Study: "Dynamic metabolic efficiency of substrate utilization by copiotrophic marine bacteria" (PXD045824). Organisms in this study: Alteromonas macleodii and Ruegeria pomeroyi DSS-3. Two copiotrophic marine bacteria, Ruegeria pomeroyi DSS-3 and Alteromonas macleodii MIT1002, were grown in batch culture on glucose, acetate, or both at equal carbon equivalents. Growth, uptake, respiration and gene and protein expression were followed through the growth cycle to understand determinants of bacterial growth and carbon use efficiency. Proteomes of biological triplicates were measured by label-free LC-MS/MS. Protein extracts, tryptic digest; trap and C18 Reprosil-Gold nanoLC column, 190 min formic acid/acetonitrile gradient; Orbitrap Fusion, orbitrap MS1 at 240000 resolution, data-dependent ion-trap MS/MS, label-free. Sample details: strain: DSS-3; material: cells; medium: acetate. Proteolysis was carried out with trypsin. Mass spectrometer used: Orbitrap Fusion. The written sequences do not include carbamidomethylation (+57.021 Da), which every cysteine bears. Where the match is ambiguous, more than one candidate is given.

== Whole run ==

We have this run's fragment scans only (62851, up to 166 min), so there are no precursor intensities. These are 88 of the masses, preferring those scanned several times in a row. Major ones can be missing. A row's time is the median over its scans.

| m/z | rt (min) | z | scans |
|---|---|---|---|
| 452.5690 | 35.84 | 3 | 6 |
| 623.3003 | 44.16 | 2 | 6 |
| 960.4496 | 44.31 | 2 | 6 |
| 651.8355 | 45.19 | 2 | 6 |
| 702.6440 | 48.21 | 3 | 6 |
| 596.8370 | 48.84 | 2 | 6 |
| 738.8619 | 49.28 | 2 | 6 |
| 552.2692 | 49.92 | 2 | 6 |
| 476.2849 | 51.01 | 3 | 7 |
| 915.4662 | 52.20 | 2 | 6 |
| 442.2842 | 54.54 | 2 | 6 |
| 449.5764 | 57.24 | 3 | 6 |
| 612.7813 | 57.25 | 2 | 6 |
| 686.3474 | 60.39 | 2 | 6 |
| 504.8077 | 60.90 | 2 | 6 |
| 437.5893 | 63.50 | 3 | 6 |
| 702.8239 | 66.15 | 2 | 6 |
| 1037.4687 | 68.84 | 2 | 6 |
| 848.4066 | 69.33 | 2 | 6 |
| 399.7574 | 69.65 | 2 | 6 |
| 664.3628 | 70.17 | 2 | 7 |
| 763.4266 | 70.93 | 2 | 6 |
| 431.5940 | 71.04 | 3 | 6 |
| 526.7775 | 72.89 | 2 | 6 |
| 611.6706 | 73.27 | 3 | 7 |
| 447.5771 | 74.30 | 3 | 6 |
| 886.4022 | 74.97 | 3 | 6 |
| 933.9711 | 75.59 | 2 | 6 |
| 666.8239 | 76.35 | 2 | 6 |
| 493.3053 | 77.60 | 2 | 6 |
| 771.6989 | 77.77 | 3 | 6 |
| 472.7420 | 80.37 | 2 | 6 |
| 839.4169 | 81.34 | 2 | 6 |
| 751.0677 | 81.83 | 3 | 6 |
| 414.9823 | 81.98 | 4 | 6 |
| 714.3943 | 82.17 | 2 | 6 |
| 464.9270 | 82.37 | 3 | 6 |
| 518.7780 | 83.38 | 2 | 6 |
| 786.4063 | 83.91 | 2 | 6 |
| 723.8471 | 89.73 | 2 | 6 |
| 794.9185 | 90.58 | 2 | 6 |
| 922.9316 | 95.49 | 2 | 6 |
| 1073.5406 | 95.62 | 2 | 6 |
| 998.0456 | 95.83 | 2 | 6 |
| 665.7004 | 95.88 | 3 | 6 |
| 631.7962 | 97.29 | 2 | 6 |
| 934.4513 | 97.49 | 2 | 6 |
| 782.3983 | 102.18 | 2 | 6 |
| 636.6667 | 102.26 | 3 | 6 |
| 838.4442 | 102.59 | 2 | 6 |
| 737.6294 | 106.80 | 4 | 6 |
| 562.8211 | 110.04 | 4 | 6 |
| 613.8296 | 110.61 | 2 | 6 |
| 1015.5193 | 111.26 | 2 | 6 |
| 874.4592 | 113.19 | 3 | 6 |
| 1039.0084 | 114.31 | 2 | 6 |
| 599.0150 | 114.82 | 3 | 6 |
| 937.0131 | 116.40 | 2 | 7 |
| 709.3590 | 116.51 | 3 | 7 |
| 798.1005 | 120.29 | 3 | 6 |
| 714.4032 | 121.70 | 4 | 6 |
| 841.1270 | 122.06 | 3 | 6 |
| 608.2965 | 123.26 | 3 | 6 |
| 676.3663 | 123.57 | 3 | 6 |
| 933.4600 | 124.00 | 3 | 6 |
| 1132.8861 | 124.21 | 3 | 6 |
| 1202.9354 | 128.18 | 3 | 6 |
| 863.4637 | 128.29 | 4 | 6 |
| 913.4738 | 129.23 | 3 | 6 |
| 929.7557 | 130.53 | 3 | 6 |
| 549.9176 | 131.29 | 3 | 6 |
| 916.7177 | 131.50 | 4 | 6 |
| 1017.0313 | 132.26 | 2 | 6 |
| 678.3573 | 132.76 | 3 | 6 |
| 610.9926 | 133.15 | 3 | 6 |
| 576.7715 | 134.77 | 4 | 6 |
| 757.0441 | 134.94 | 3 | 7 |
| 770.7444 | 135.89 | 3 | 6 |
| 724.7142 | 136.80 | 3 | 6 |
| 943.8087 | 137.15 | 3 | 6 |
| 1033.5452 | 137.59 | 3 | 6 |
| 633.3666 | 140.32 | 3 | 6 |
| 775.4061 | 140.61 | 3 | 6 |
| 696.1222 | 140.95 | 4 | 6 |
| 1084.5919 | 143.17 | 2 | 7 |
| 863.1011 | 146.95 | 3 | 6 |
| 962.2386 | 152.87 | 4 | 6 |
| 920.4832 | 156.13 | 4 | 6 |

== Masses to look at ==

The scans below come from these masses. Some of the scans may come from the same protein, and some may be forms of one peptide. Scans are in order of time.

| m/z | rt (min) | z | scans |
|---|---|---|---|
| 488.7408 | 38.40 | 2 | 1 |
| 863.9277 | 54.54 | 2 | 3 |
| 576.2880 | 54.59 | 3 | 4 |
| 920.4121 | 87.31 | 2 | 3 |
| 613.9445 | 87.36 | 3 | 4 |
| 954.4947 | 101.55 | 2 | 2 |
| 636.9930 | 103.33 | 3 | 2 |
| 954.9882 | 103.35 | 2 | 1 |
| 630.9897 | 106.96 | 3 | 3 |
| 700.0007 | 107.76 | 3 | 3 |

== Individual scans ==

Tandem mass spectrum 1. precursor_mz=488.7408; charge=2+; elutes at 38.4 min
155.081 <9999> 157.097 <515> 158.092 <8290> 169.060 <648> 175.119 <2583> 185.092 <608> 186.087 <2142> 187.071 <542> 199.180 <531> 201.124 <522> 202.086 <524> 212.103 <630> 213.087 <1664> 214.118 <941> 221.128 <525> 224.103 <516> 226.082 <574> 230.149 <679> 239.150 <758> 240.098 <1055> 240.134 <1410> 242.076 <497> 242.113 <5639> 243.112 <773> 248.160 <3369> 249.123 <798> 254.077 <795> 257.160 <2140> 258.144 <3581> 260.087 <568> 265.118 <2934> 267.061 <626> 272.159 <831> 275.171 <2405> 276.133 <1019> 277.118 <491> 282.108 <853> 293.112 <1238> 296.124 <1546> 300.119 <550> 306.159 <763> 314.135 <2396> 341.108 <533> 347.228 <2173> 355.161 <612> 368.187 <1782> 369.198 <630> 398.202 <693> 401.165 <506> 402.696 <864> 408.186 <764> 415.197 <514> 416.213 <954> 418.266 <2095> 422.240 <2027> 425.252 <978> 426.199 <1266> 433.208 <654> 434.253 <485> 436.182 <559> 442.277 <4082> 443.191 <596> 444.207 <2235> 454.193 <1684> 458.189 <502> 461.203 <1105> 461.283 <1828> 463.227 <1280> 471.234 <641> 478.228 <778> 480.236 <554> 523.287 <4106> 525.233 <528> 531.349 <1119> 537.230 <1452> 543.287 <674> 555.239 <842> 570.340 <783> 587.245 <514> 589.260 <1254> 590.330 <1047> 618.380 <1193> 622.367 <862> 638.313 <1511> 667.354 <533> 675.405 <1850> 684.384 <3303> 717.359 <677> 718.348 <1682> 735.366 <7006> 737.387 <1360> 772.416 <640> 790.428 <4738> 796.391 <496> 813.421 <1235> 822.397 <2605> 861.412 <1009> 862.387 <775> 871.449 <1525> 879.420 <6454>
Labelled peaks:
y(2): 275.171
y(3): 422.240
y(4): 523.287
y(5): 638.313
y(6): 735.366
y(6)^2: 368.187
y(7): 822.397
y(8): 879.420
b(2): 155.081
b(3): 242.113
b(5): 454.193
b(6): 555.239
y(2)-H2O: 257.160
y(2)-NH3: 258.144
y(6)-H2O: 717.359
y(7)-H2O^2: 402.696
y(8)-H2O: 861.412
y(8)-NH3: 862.387
b(3)-H2O: 224.103
b(5)-H2O: 436.182
b(6)-H2O: 537.230
a(3): 214.118
a(5): 426.199
int(SPD-H2O): 282.108
int(PDT-H2O): 296.124
int(SPD): 300.119
int(PDT): 314.135
int(SPDT): 401.165
int(PDTF): 461.203
int(PDTFQ): 589.260
Ranking:
1. PGSPDTFQK [confident, 99%]

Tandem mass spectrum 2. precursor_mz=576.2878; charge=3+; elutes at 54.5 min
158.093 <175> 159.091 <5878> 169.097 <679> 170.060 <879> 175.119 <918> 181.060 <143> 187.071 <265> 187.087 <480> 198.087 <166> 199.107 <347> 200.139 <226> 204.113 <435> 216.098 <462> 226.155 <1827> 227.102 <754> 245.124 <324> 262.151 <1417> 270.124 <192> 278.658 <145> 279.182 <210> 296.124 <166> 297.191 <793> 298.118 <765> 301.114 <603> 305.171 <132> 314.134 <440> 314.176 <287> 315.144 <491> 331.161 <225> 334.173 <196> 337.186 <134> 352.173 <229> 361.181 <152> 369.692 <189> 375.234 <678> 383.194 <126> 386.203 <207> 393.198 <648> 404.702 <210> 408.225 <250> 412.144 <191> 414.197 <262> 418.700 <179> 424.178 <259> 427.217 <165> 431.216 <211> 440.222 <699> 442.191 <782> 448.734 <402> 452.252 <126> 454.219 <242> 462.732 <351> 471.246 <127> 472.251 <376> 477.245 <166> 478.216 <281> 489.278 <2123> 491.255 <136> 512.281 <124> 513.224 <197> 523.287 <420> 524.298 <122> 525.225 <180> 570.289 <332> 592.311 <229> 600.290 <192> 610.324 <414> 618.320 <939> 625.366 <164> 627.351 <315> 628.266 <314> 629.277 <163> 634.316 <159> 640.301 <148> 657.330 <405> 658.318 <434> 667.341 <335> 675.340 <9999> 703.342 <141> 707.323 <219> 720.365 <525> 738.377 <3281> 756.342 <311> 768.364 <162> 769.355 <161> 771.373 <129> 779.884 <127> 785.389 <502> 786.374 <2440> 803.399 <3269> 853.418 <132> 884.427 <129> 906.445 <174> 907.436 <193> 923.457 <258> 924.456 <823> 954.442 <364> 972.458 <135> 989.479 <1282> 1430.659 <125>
Labelled peaks:
y(1): 175.119
y(2): 262.151
y(3): 375.234
y(4): 489.278
y(5): 618.320
y(6): 675.340
y(7): 803.399
y(8): 989.479
y(12): 1430.659
y(13)^2: 779.884
b(2): 169.097
b(3): 297.191
b(5): 523.287
b(6): 610.324
b(7): 738.377
b(7)^2: 369.692
b(8): 924.456
b(8)^2: 462.732
y(1)-NH3: 158.093
y(2)-NH3: 245.124
y(4)-NH3: 472.251
y(6)-H2O: 657.330
y(6)-NH3: 658.318
y(7)-H2O: 785.389
y(7)-NH3: 786.374
y(7)-H2O^2: 393.198
y(8)-NH3: 972.458
y(12)-NH3^2: 707.323
y(13)-NH3^2: 771.373
b(3)-H2O: 279.182
b(6)-H2O: 592.311
b(7)-H2O: 720.365
b(7)-NH3^2: 361.181
b(8)-H2O: 906.445
b(8)-NH3: 907.436
b(8)-NH3^2: 454.219
b(14)-NH3^2: 768.364
prec-H2O^3: 570.289
int(GE): 187.071
int(SQ-H2O): 198.087
int(PE-CO): 199.107
int(SQ): 216.098
int(PK): 226.155
int(PE): 227.102
int(PES-H2O): 296.124
int(GEN): 301.114
int(PES): 314.134
int(QW): 315.144
int(GENI): 414.197
int(PESQ): 442.191
int(PKPE): 452.252
int(PKPESQ): 667.341
imm(W): 159.091
Ranking:
1. APKPESQWQGENISR [confident, 99%]

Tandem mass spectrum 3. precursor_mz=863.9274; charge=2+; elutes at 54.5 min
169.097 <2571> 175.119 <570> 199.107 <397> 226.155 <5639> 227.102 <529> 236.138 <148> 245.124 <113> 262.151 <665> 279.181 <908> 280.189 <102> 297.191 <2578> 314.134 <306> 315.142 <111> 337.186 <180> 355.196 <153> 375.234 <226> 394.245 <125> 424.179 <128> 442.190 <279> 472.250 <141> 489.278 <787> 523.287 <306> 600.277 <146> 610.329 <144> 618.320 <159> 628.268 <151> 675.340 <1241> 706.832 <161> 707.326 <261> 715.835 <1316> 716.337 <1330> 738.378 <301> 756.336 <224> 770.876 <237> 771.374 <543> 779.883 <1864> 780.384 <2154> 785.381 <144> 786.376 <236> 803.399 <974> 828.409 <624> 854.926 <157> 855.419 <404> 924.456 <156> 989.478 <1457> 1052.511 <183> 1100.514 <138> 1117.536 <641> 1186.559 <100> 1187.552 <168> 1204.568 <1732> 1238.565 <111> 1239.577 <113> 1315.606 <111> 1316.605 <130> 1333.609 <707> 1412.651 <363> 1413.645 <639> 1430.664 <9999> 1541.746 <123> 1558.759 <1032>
The same neutral mass as scan 2, at another charge and at about the same time. Shared peaks include scan 2's y(3), y(4), y(5), y(6), y(7), y(8), y(12) and y(13)^2.
Labelled peaks:
y(1): 175.119
y(2): 262.151
y(3): 375.234
y(4): 489.278
y(5): 618.320
y(6): 675.340
y(7): 803.399
y(8): 989.478
y(9): 1117.536
y(10): 1204.568
y(11): 1333.609
y(12): 1430.664
y(12)^2: 715.835
y(13): 1558.759
y(13)^2: 779.883
y(14)^2: 828.409
b(2): 169.097
b(3): 297.191
b(4): 394.245
b(5): 523.287
b(7): 738.378
b(8): 924.456
b(9): 1052.511
y(2)-NH3: 245.124
y(4)-NH3: 472.250
y(7)-H2O: 785.381
y(7)-NH3: 786.376
y(9)-NH3: 1100.514
y(10)-H2O: 1186.559
y(10)-NH3: 1187.552
y(11)-H2O: 1315.606
y(12)-H2O: 1412.651
y(12)-NH3: 1413.645
y(12)-H2O^2: 706.832
y(12)-NH3^2: 707.326
y(13)-H2O^2: 770.876
y(13)-NH3^2: 771.374
b(3)-H2O: 279.181
prec-H2O^2: 854.926
prec-NH3^2: 855.419
int(PE-CO): 199.107
int(PK): 226.155
int(PE): 227.102
int(PES): 314.134
int(QW): 315.142
int(KPE-H2O): 337.186
int(KPE): 355.196
int(PESQ): 442.190
int(PESQW): 628.268
y(12)^2 13C: 716.337
y(13)^2 13C: 780.384
y(11)-H2O 13C: 1316.605
Ranking:
1. APKPESQWQGENISR [confident, 99%]

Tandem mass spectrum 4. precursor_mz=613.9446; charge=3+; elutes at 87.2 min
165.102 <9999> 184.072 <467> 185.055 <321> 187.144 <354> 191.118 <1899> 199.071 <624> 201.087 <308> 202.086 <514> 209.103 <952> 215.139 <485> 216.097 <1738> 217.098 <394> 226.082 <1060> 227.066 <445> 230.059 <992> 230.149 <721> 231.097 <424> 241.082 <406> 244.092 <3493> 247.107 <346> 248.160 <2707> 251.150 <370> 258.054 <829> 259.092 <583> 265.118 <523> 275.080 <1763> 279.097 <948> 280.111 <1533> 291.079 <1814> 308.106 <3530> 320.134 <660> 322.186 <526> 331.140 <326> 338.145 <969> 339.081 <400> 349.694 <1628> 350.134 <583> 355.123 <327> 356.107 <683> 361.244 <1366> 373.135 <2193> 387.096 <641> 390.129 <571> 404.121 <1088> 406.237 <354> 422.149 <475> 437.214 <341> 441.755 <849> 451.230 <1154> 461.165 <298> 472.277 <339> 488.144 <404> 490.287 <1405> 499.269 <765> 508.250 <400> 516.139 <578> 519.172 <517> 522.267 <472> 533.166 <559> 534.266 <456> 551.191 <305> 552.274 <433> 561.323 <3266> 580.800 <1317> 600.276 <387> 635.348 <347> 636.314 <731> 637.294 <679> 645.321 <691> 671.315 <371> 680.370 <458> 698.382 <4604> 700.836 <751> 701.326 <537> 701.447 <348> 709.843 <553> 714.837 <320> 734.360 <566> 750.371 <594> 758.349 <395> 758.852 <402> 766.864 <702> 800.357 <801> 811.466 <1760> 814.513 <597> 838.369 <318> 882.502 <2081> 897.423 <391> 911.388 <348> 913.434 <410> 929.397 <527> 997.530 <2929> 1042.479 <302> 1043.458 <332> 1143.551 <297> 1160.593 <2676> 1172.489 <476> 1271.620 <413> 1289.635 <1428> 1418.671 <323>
Labelled peaks:
y(2): 248.160
y(3): 361.244
y(4): 490.287
y(5): 561.323
y(6): 698.382
y(6)^2: 349.694
y(7): 811.466
y(7)^2: 406.237
y(8): 882.502
y(8)^2: 441.755
y(9): 997.530
y(9)^2: 499.269
y(10): 1160.593
y(10)^2: 580.800
y(11): 1289.635
y(11)^2: 645.321
y(12): 1418.671
y(12)^2: 709.843
y(13)^2: 766.864
b(2): 308.106
b(3): 422.149
b(4): 551.191
y(2)-H2O: 230.149
y(4)-H2O: 472.277
y(6)-H2O: 680.370
y(11)-H2O: 1271.620
y(11)-H2O^2: 636.314
y(12)-H2O^2: 700.836
y(12)-NH3^2: 701.326
y(13)-NH3^2: 758.349
a(2): 280.111
int(LT-CO): 187.144
int(AE): 201.087
int(HA): 209.103
int(LT): 215.139
int(NE-CO): 216.097
int(NE-H2O): 226.082
int(EE-CO): 231.097
int(EE-H2O): 241.082
int(NE): 244.092
int(LH): 251.150
int(EE): 259.092
int(CN): 275.080
int(YD): 279.097
int(HAE-H2O): 320.134
int(ALH): 322.186
int(HAE): 338.145
int(YDA): 350.134
int(NEE-H2O): 355.123
int(NEE): 373.135
int(CNE): 404.121
int(DALH): 437.214
int(LHAE): 451.230
int(CNEE): 533.166
int(NE-CO) 13C: 217.098
y(13)-NH3^2 13C: 758.852
Ranking:
1. FCNEEYDALHAELTK [confident, 99%]

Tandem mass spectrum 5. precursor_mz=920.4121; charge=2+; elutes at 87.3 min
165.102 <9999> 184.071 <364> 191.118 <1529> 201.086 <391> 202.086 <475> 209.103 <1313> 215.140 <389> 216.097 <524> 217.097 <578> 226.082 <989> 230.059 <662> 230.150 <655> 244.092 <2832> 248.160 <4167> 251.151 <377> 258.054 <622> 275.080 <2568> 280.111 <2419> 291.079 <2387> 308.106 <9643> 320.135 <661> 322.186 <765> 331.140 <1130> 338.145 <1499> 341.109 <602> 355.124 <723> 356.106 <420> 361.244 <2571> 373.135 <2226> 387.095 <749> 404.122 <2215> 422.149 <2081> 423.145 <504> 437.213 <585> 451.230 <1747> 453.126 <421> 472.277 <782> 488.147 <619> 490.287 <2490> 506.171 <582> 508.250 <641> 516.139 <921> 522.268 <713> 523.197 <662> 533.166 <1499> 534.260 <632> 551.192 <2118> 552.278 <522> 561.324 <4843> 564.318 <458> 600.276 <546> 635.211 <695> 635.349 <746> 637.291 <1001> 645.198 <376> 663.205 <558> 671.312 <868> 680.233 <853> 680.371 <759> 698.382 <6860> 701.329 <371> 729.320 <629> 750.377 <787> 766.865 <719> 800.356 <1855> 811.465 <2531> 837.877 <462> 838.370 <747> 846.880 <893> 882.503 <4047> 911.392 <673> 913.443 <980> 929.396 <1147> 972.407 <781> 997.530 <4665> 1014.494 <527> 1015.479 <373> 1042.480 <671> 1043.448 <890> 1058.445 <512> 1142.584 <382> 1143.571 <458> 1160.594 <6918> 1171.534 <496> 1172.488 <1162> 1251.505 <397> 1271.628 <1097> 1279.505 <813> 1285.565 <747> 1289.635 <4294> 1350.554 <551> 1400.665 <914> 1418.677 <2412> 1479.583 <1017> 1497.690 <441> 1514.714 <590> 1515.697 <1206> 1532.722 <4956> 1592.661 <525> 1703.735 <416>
The same neutral mass as scan 4, in a different charge state and at about the same time. Recurring here: that scan's y(6), y(7), y(8), y(9), y(10), y(11), y(12) and y(13)^2.
Labelled peaks:
y(2): 248.160
y(3): 361.244
y(4): 490.287
y(5): 561.324
y(6): 698.382
y(7): 811.465
y(8): 882.503
y(9): 997.530
y(10): 1160.594
y(11): 1289.635
y(12): 1418.677
y(13): 1532.722
y(13)^2: 766.865
y(14)^2: 846.880
b(2): 308.106
b(3): 422.149
b(4): 551.192
b(5): 680.233
b(10): 1279.505
b(12): 1479.583
b(13): 1592.661
y(2)-H2O: 230.150
y(4)-H2O: 472.277
y(6)-H2O: 680.371
y(10)-H2O: 1142.584
y(10)-NH3: 1143.571
y(11)-H2O: 1271.628
y(12)-H2O: 1400.665
y(12)-NH3^2: 701.329
y(13)-H2O: 1514.714
y(13)-NH3: 1515.697
y(14)-H2O^2: 837.877
b(5)-NH3: 663.205
a(2): 280.111
a(4): 523.197
a(10): 1251.505
int(AE): 201.086
int(HA): 209.103
int(LT): 215.140
int(NE-CO): 216.097
int(NE-H2O): 226.082
int(NE): 244.092
int(LH): 251.151
int(CN): 275.080
int(HAE-H2O): 320.135
int(ALH): 322.186
int(HAE): 338.145
int(NEE-H2O): 355.124
int(NEE): 373.135
int(CNE): 404.122
int(DALH): 437.213
int(LHAE): 451.230
int(CNEE): 533.166
Ranking:
1. FCNEEYDALHAELTK [confident, 99%]

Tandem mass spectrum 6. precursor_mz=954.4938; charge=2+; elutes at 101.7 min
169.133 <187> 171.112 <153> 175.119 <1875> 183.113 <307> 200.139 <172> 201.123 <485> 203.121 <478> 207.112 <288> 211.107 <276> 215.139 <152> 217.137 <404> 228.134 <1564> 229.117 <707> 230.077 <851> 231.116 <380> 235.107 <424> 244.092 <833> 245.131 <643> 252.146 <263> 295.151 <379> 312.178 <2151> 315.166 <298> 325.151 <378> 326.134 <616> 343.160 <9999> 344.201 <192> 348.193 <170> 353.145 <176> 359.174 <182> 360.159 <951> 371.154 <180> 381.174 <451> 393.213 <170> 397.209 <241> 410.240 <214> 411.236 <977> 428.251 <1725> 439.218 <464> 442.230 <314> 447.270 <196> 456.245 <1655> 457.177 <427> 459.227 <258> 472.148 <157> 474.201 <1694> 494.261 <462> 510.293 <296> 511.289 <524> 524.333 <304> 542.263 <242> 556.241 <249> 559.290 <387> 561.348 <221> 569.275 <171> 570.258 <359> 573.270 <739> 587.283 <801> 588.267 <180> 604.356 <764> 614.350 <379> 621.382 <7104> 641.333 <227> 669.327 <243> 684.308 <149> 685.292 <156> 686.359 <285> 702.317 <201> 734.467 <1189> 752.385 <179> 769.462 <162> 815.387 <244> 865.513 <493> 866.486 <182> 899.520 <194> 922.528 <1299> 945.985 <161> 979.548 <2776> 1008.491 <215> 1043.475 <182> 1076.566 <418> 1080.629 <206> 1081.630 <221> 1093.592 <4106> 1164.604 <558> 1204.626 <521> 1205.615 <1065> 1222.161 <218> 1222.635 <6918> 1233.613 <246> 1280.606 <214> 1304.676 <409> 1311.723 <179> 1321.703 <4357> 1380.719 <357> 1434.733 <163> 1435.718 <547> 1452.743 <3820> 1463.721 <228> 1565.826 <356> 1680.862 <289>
Labelled peaks:
y(1): 175.119
y(2): 312.178
y(4): 524.333
y(5): 621.382
y(6): 734.467
y(7): 865.513
y(8): 922.528
y(9): 979.548
y(10): 1093.592
y(11): 1222.635
y(12): 1321.703
y(13): 1452.743
y(14): 1565.826
y(15): 1680.862
b(2): 228.134
b(3): 343.160
b(4): 456.245
b(5): 587.283
b(6): 686.359
b(10): 1043.475
y(2)-NH3: 295.151
y(5)-NH3: 604.356
y(10)-NH3: 1076.566
y(11)-H2O: 1204.626
y(11)-NH3: 1205.615
y(12)-NH3: 1304.676
y(13)-H2O: 1434.733
y(13)-NH3: 1435.718
b(2)-NH3: 211.107
b(3)-H2O: 325.151
b(3)-NH3: 326.134
b(4)-NH3: 439.218
b(5)-H2O: 569.275
b(5)-NH3: 570.258
b(6)-NH3: 669.327
a(2): 200.139
a(3): 315.166
a(4): 428.251
a(5): 559.290
prec-NH3^2: 945.985
int(DI-CO): 201.123
int(MV-CO): 203.121
int(IM-CO): 217.137
int(DI): 229.117
int(ND): 230.077
int(MV): 231.116
int(EN): 244.092
int(IM): 245.131
int(IMV): 344.201
int(GGMI): 359.174
int(DIM): 360.159
int(PLVH): 447.270
int(DIMV): 459.227
int(NDIM): 474.201
Ranking:
1. LNDIMVENGGMIPLVHR [confident, 99%]

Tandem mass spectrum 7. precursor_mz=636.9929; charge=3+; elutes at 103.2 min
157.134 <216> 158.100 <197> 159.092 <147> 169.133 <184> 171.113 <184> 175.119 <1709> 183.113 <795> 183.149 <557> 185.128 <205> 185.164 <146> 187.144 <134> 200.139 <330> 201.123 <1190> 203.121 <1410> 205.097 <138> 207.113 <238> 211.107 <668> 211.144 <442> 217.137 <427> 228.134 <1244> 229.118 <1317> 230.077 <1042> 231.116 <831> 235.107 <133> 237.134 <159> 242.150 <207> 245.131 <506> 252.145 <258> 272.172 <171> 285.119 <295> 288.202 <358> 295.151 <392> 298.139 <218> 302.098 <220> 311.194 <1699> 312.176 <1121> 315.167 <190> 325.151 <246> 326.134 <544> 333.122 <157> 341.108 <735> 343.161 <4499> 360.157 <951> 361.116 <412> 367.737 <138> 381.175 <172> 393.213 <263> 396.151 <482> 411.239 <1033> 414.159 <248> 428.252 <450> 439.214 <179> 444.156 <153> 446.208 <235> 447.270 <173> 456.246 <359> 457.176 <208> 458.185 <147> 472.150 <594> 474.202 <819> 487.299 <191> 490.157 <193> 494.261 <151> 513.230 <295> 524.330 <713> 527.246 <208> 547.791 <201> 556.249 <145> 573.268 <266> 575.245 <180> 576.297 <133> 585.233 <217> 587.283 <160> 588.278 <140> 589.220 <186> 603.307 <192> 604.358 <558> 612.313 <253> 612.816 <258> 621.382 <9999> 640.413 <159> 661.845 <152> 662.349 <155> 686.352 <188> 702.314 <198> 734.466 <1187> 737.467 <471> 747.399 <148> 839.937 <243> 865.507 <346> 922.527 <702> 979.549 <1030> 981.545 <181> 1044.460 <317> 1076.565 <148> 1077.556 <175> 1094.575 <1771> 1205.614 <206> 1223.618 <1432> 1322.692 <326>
Relative to scan 6, this peptide measures about 0.98 Da heavier. Recurring here: that scan's y(1), y(2), y(4), y(5), y(6), y(7), y(8) and y(9). Shifted by that mass: that scan's b(10) to 1044.460, y(10) to 1094.575, y(11) to 1223.618, y(12) to 1322.692.
Labelled peaks:
y(1): 175.119
y(2): 312.176
y(4): 524.330
y(5): 621.382
y(5)^2: 311.194
y(6): 734.466
y(6)^2: 367.737
y(7): 865.507
y(8): 922.527
y(9): 979.549
y(10): 1094.575
y(10)^2: 547.791
y(11): 1223.618
y(11)^2: 612.313
y(12): 1322.692
y(12)^2: 661.845
b(2): 228.134
b(3): 343.161
b(4): 456.246
b(5): 587.283
b(6): 686.352
b(10): 1044.460
y(2)-NH3: 295.151
y(5)-NH3: 604.358
y(10)-NH3: 1077.556
y(11)-H2O: 1205.614
y(11)-H2O^2: 603.307
b(2)-NH3: 211.107
b(3)-H2O: 325.151
b(3)-NH3: 326.134
b(4)-NH3: 439.214
a(2): 200.139
a(3): 315.167
a(4): 428.252
int(IP-CO): 183.149
int(DI-CO): 201.123
int(MV-CO): 203.121
int(IP): 211.144
int(IM-CO): 217.137
int(DI): 229.118
int(ND): 230.077
int(MV): 231.116
int(VH): 237.134
int(IM): 245.131
int(EN(deam)G): 302.098
int(DIM): 360.157
int(N(deam)GGM): 361.116
int(PLVH): 447.270
int(NDIM): 474.202
y(11)^2 13C: 612.816
y(12)^2 13C: 662.349
Ranking:
1. LNDIMVEN(deam)GGMIPLVHR [confident, 99%]

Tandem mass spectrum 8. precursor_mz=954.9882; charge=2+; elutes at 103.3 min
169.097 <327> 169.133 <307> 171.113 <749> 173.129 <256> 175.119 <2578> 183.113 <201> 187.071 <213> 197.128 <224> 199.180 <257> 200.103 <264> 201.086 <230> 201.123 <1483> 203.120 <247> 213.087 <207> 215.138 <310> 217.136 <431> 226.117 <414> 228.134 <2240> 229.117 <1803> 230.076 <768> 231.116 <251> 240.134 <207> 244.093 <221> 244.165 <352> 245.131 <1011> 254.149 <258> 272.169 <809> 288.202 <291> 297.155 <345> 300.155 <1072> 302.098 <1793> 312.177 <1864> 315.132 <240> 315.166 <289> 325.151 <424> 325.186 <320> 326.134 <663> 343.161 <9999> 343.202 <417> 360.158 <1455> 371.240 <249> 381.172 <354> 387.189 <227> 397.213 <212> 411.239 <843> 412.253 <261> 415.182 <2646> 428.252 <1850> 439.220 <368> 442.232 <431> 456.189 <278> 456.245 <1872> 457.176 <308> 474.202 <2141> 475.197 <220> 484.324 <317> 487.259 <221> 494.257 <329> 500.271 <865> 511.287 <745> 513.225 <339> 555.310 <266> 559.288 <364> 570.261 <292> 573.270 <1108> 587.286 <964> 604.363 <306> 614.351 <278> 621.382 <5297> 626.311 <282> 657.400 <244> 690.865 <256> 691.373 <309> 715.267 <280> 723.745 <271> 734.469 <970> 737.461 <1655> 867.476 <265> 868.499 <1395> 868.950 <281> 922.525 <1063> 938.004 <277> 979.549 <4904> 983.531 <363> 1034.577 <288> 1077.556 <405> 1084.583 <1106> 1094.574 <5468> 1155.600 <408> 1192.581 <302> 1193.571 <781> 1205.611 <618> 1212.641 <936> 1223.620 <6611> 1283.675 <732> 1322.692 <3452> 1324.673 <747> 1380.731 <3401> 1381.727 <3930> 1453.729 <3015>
Same neutral mass as scan 7, in a different charge state and at about the same time. Recurring here: scan 7's y(2), y(5), y(6), y(8), y(9), y(10), y(11) and y(12).
Labelled peaks:
y(1): 175.119
y(2): 312.177
y(5): 621.382
y(6): 734.469
y(8): 922.525
y(9): 979.549
y(10): 1094.574
y(11): 1223.620
y(12): 1322.692
y(13): 1453.729
b(2): 228.134
b(3): 343.161
b(4): 456.245
b(5): 587.286
y(10)-NH3: 1077.556
y(11)-H2O: 1205.611
b(3)-H2O: 325.151
b(3)-NH3: 326.134
b(4)-NH3: 439.220
b(5)-NH3: 570.261
a(3): 315.166
a(4): 428.252
a(5): 559.288
int(DI-CO): 201.123
int(MV-CO): 203.120
int(IM-CO): 217.136
int(DI): 229.117
int(ND): 230.076
int(MV): 231.116
int(IM): 245.131
int(EN(deam)G): 302.098
int(DIM): 360.158
int(NDIM): 474.202
Ranking:
1. LNDIMVEN(deam)GGMIPLVHR [confident, 99%]

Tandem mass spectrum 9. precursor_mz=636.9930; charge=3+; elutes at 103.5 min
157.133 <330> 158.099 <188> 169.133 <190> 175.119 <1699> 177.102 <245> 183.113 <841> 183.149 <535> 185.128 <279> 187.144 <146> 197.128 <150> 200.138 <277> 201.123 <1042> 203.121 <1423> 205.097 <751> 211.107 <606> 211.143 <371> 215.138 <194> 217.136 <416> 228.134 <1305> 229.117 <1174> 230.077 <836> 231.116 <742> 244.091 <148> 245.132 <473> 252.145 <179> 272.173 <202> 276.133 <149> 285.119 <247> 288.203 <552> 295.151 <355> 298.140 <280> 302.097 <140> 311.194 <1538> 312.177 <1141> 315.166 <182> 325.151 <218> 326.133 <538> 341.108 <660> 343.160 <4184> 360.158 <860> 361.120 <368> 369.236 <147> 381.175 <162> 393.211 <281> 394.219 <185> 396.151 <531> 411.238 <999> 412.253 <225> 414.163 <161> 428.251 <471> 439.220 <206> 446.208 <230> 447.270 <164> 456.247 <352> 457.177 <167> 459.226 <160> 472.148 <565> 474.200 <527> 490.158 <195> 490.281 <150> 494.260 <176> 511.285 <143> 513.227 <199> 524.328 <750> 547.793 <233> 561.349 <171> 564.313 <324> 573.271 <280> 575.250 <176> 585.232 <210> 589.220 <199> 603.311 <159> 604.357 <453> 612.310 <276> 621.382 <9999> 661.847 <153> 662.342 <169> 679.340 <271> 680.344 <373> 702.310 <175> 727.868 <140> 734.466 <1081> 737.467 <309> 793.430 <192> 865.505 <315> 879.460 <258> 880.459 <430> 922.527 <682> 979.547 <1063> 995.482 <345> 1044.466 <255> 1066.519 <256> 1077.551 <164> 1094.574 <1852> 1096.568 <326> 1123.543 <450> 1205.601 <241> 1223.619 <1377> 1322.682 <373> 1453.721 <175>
The same precursor as scan 7 and at about the same time. Recurring here: that scan's y(8), y(9), y(10), y(10)^2, y(11), y(11)^2, y(12) and y(12)^2.
Labelled peaks:
y(1): 175.119
y(2): 312.177
y(4): 524.328
y(5): 621.382
y(5)^2: 311.194
y(6): 734.466
y(7): 865.505
y(8): 922.527
y(9): 979.547
y(9)^2: 490.281
y(10): 1094.574
y(10)^2: 547.793
y(11): 1223.619
y(11)^2: 612.310
y(12): 1322.682
y(12)^2: 661.847
y(13): 1453.721
b(2): 228.134
b(3): 343.160
b(4): 456.247
b(10): 1044.466
y(2)-NH3: 295.151
y(3)-NH3: 394.219
y(5)-NH3: 604.357
y(10)-NH3: 1077.551
y(11)-H2O: 1205.601
y(11)-H2O^2: 603.311
b(2)-NH3: 211.107
b(3)-H2O: 325.151
b(3)-NH3: 326.133
b(4)-NH3: 439.220
a(2): 200.138
a(3): 315.166
a(4): 428.251
int(IP-CO): 183.149
int(DI-CO): 201.123
int(MV-CO): 203.121
int(IP): 211.143
int(IM-CO): 217.136
int(DI): 229.117
int(ND): 230.077
int(MV): 231.116
int(IM): 245.132
int(EN(deam)G): 302.097
int(DIM): 360.158
int(N(deam)GGM): 361.120
int(PLVH): 447.270
int(DIMV): 459.226
int(NDIM): 474.200
y(12)^2 13C: 662.342
Ranking:
1. LNDIMVEN(deam)GGMIPLVHR [confident, 99%]

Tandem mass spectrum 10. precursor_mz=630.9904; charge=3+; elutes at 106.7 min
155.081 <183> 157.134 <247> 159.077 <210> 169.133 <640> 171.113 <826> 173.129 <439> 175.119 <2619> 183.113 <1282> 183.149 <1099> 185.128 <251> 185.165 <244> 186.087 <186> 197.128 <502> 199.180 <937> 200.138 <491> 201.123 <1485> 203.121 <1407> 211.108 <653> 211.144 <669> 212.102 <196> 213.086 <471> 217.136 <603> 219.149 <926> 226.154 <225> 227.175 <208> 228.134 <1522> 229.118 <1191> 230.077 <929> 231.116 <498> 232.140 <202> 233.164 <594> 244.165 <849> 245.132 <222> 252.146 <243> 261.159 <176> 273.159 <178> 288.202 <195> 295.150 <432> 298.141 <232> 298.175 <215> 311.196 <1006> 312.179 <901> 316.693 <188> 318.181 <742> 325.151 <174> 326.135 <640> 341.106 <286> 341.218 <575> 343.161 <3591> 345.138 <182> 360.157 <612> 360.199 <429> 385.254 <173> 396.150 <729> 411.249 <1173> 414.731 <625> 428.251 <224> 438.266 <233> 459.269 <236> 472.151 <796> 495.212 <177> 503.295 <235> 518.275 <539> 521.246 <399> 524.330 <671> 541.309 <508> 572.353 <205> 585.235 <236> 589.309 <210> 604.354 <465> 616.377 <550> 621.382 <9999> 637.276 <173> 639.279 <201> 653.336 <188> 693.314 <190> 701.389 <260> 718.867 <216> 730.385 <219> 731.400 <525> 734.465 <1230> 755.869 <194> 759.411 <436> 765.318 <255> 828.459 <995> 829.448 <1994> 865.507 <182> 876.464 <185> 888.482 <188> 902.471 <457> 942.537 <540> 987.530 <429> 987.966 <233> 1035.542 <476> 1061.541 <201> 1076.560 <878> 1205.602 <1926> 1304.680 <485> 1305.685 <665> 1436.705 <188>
Relative to scan 6, this peptide measures about 17.02 Da lighter. Recurring here: that scan's b(2), b(3), y(1), y(2), y(4), y(5), y(6) and y(7). Moved by the same mass: scan 6's y(10) to 1076.560, y(11) to 1205.602, y(12) to 1304.680.
Labelled peaks:
y(1): 175.119
y(2): 312.179
y(3): 411.249
y(4): 524.330
y(5): 621.382
y(5)^2: 311.196
y(6): 734.465
y(7): 865.507
y(10): 1076.560
y(11): 1205.602
y(12): 1304.680
b(2): 228.134
b(3): 343.161
y(2)-NH3: 295.150
y(5)-NH3: 604.354
b(2)-NH3: 211.108
b(3)-H2O: 325.151
b(3)-NH3: 326.135
a(2): 200.138
int(IP-CO): 183.149
int(DI-CO): 201.123
int(MV-CO): 203.121
int(IP): 211.144
int(IM-CO): 217.136
int(DI): 229.118
int(ND): 230.077
int(MV): 231.116
int(IM): 245.132
int(DIM): 360.157
y(12) 13C: 1305.685
Ranking:
1. LNDIMVEN(-nh3)GGMIPLVHR [likely, 70%]

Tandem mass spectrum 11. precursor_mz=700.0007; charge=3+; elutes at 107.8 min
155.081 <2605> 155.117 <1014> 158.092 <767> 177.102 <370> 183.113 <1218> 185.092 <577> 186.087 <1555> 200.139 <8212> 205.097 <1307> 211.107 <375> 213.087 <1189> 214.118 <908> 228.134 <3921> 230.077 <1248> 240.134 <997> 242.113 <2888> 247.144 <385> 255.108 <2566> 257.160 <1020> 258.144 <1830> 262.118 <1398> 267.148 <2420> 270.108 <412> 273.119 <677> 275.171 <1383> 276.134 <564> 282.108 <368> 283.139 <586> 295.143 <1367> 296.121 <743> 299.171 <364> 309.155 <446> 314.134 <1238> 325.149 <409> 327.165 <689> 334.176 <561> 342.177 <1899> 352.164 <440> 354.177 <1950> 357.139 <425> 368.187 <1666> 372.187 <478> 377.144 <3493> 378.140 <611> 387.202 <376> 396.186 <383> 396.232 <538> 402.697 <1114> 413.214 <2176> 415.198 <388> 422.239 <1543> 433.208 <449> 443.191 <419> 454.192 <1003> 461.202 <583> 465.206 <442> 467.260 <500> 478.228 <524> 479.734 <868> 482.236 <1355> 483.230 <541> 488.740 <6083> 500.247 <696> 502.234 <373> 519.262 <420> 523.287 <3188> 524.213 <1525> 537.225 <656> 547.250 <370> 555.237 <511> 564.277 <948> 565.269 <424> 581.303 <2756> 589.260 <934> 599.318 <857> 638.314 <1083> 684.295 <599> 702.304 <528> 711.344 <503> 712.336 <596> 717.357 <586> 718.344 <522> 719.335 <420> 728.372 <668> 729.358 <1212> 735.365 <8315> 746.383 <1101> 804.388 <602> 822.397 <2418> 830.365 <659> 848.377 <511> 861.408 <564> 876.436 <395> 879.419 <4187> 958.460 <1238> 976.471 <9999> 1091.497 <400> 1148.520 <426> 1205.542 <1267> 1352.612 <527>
Compared with scan 1, this peptide measures about 1121.51 Da heavier. Shared peaks include scan 1's y(2), y(3), y(4), y(5), y(6), y(6)^2, y(7) and y(8).
Labelled peaks:
y(2): 275.171
y(3): 422.239
y(4): 523.287
y(5): 638.314
y(6): 735.365
y(6)^2: 368.187
y(7): 822.397
y(8): 879.419
y(9): 976.471
y(9)^2: 488.740
y(10): 1091.497
y(11): 1148.520
y(12): 1205.542
y(13): 1352.612
b(2): 228.134
b(3): 342.177
b(4): 413.214
b(5): 500.247
b(6): 599.318
b(7): 746.383
y(2)-H2O: 257.160
y(2)-NH3: 258.144
y(6)-H2O: 717.357
y(6)-NH3: 718.344
y(7)-H2O: 804.388
y(7)-H2O^2: 402.697
y(8)-H2O: 861.408
y(9)-H2O: 958.460
y(9)-H2O^2: 479.734
b(2)-NH3: 211.107
b(3)-NH3: 325.149
b(4)-NH3: 396.186
b(5)-H2O: 482.236
b(6)-H2O: 581.303
b(7)-H2O: 728.372
b(7)-NH3: 729.358
a(2): 200.139
int(PG): 155.081
int(NA-CO): 158.092
int(FG-CO): 177.102
int(SP): 185.092
int(NA): 186.087
int(FG): 205.097
int(DP): 213.087
int(GGD): 230.077
int(PGS): 242.113
int(VF): 247.144
int(NAS-H2O): 255.108
int(FGG): 262.118
int(FF-CO): 267.148
int(GDP): 270.108
int(NAS): 273.119
int(FQ): 276.134
int(FF): 295.143
int(INA): 299.171
int(PDT): 314.134
int(SVF): 334.176
int(FFG): 352.164
int(DPGS): 357.139
int(NASV): 372.187
int(FGGD): 377.144
int(PGSPD): 454.192
int(PDTF): 461.202
int(PGSPDT): 555.237
int(PDTFQ): 589.260
Ranking:
1. NINASVFFGGDPGSPDTFQK [confident, 99%]

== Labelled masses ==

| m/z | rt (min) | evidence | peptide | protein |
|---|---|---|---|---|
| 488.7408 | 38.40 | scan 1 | PGSPDTFQK | Peptide/opine/nickel uptake family ABC transporter, periplasmic substrate-binding protein (Q5LPN4) |
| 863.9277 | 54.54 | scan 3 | APKPESQWQGENISR | Peptide/opine/nickel uptake family ABC transporter, periplasmic substrate-binding protein (Q5LPN4) |
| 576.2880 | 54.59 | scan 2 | APKPESQWQGENISR | Peptide/opine/nickel uptake family ABC transporter, periplasmic substrate-binding protein (Q5LPN4) |
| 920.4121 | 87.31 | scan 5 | FCNEEYDALHAELTK | Peptide/opine/nickel uptake family ABC transporter, periplasmic substrate-binding protein (Q5LPN4) |
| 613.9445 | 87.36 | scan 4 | FCNEEYDALHAELTK | Peptide/opine/nickel uptake family ABC transporter, periplasmic substrate-binding protein (Q5LPN4) |
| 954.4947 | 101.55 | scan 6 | LNDIMVENGGMIPLVHR | Peptide/opine/nickel uptake family ABC transporter, periplasmic substrate-binding protein (Q5LPN4) |
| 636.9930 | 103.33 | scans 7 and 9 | LNDIMVEN(deam)GGMIPLVHR | Peptide/opine/nickel uptake family ABC transporter, periplasmic substrate-binding protein (Q5LPN4) |
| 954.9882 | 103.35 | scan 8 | LNDIMVEN(deam)GGMIPLVHR | Peptide/opine/nickel uptake family ABC transporter, periplasmic substrate-binding protein (Q5LPN4) |
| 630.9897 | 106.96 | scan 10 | LNDIMVEN(-nh3)GGMIPLVHR (uncertain) | Peptide/opine/nickel uptake family ABC transporter, periplasmic substrate-binding protein (Q5LPN4), if the peptide is right |
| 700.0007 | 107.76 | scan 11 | NINASVFFGGDPGSPDTFQK | Peptide/opine/nickel uptake family ABC transporter, periplasmic substrate-binding protein (Q5LPN4) |

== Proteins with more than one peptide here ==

- Scans 1, 2, 3, 4, 5, 6, 7, 8, 9 and 11: 5 peptides of Peptide/opine/nickel uptake family ABC transporter, periplasmic substrate-binding protein (SPO2814, Q5LPN4). These scans cover residues 434-453, 482-511 and 525-541 of its 573 residues. Scan 10 may belong here too.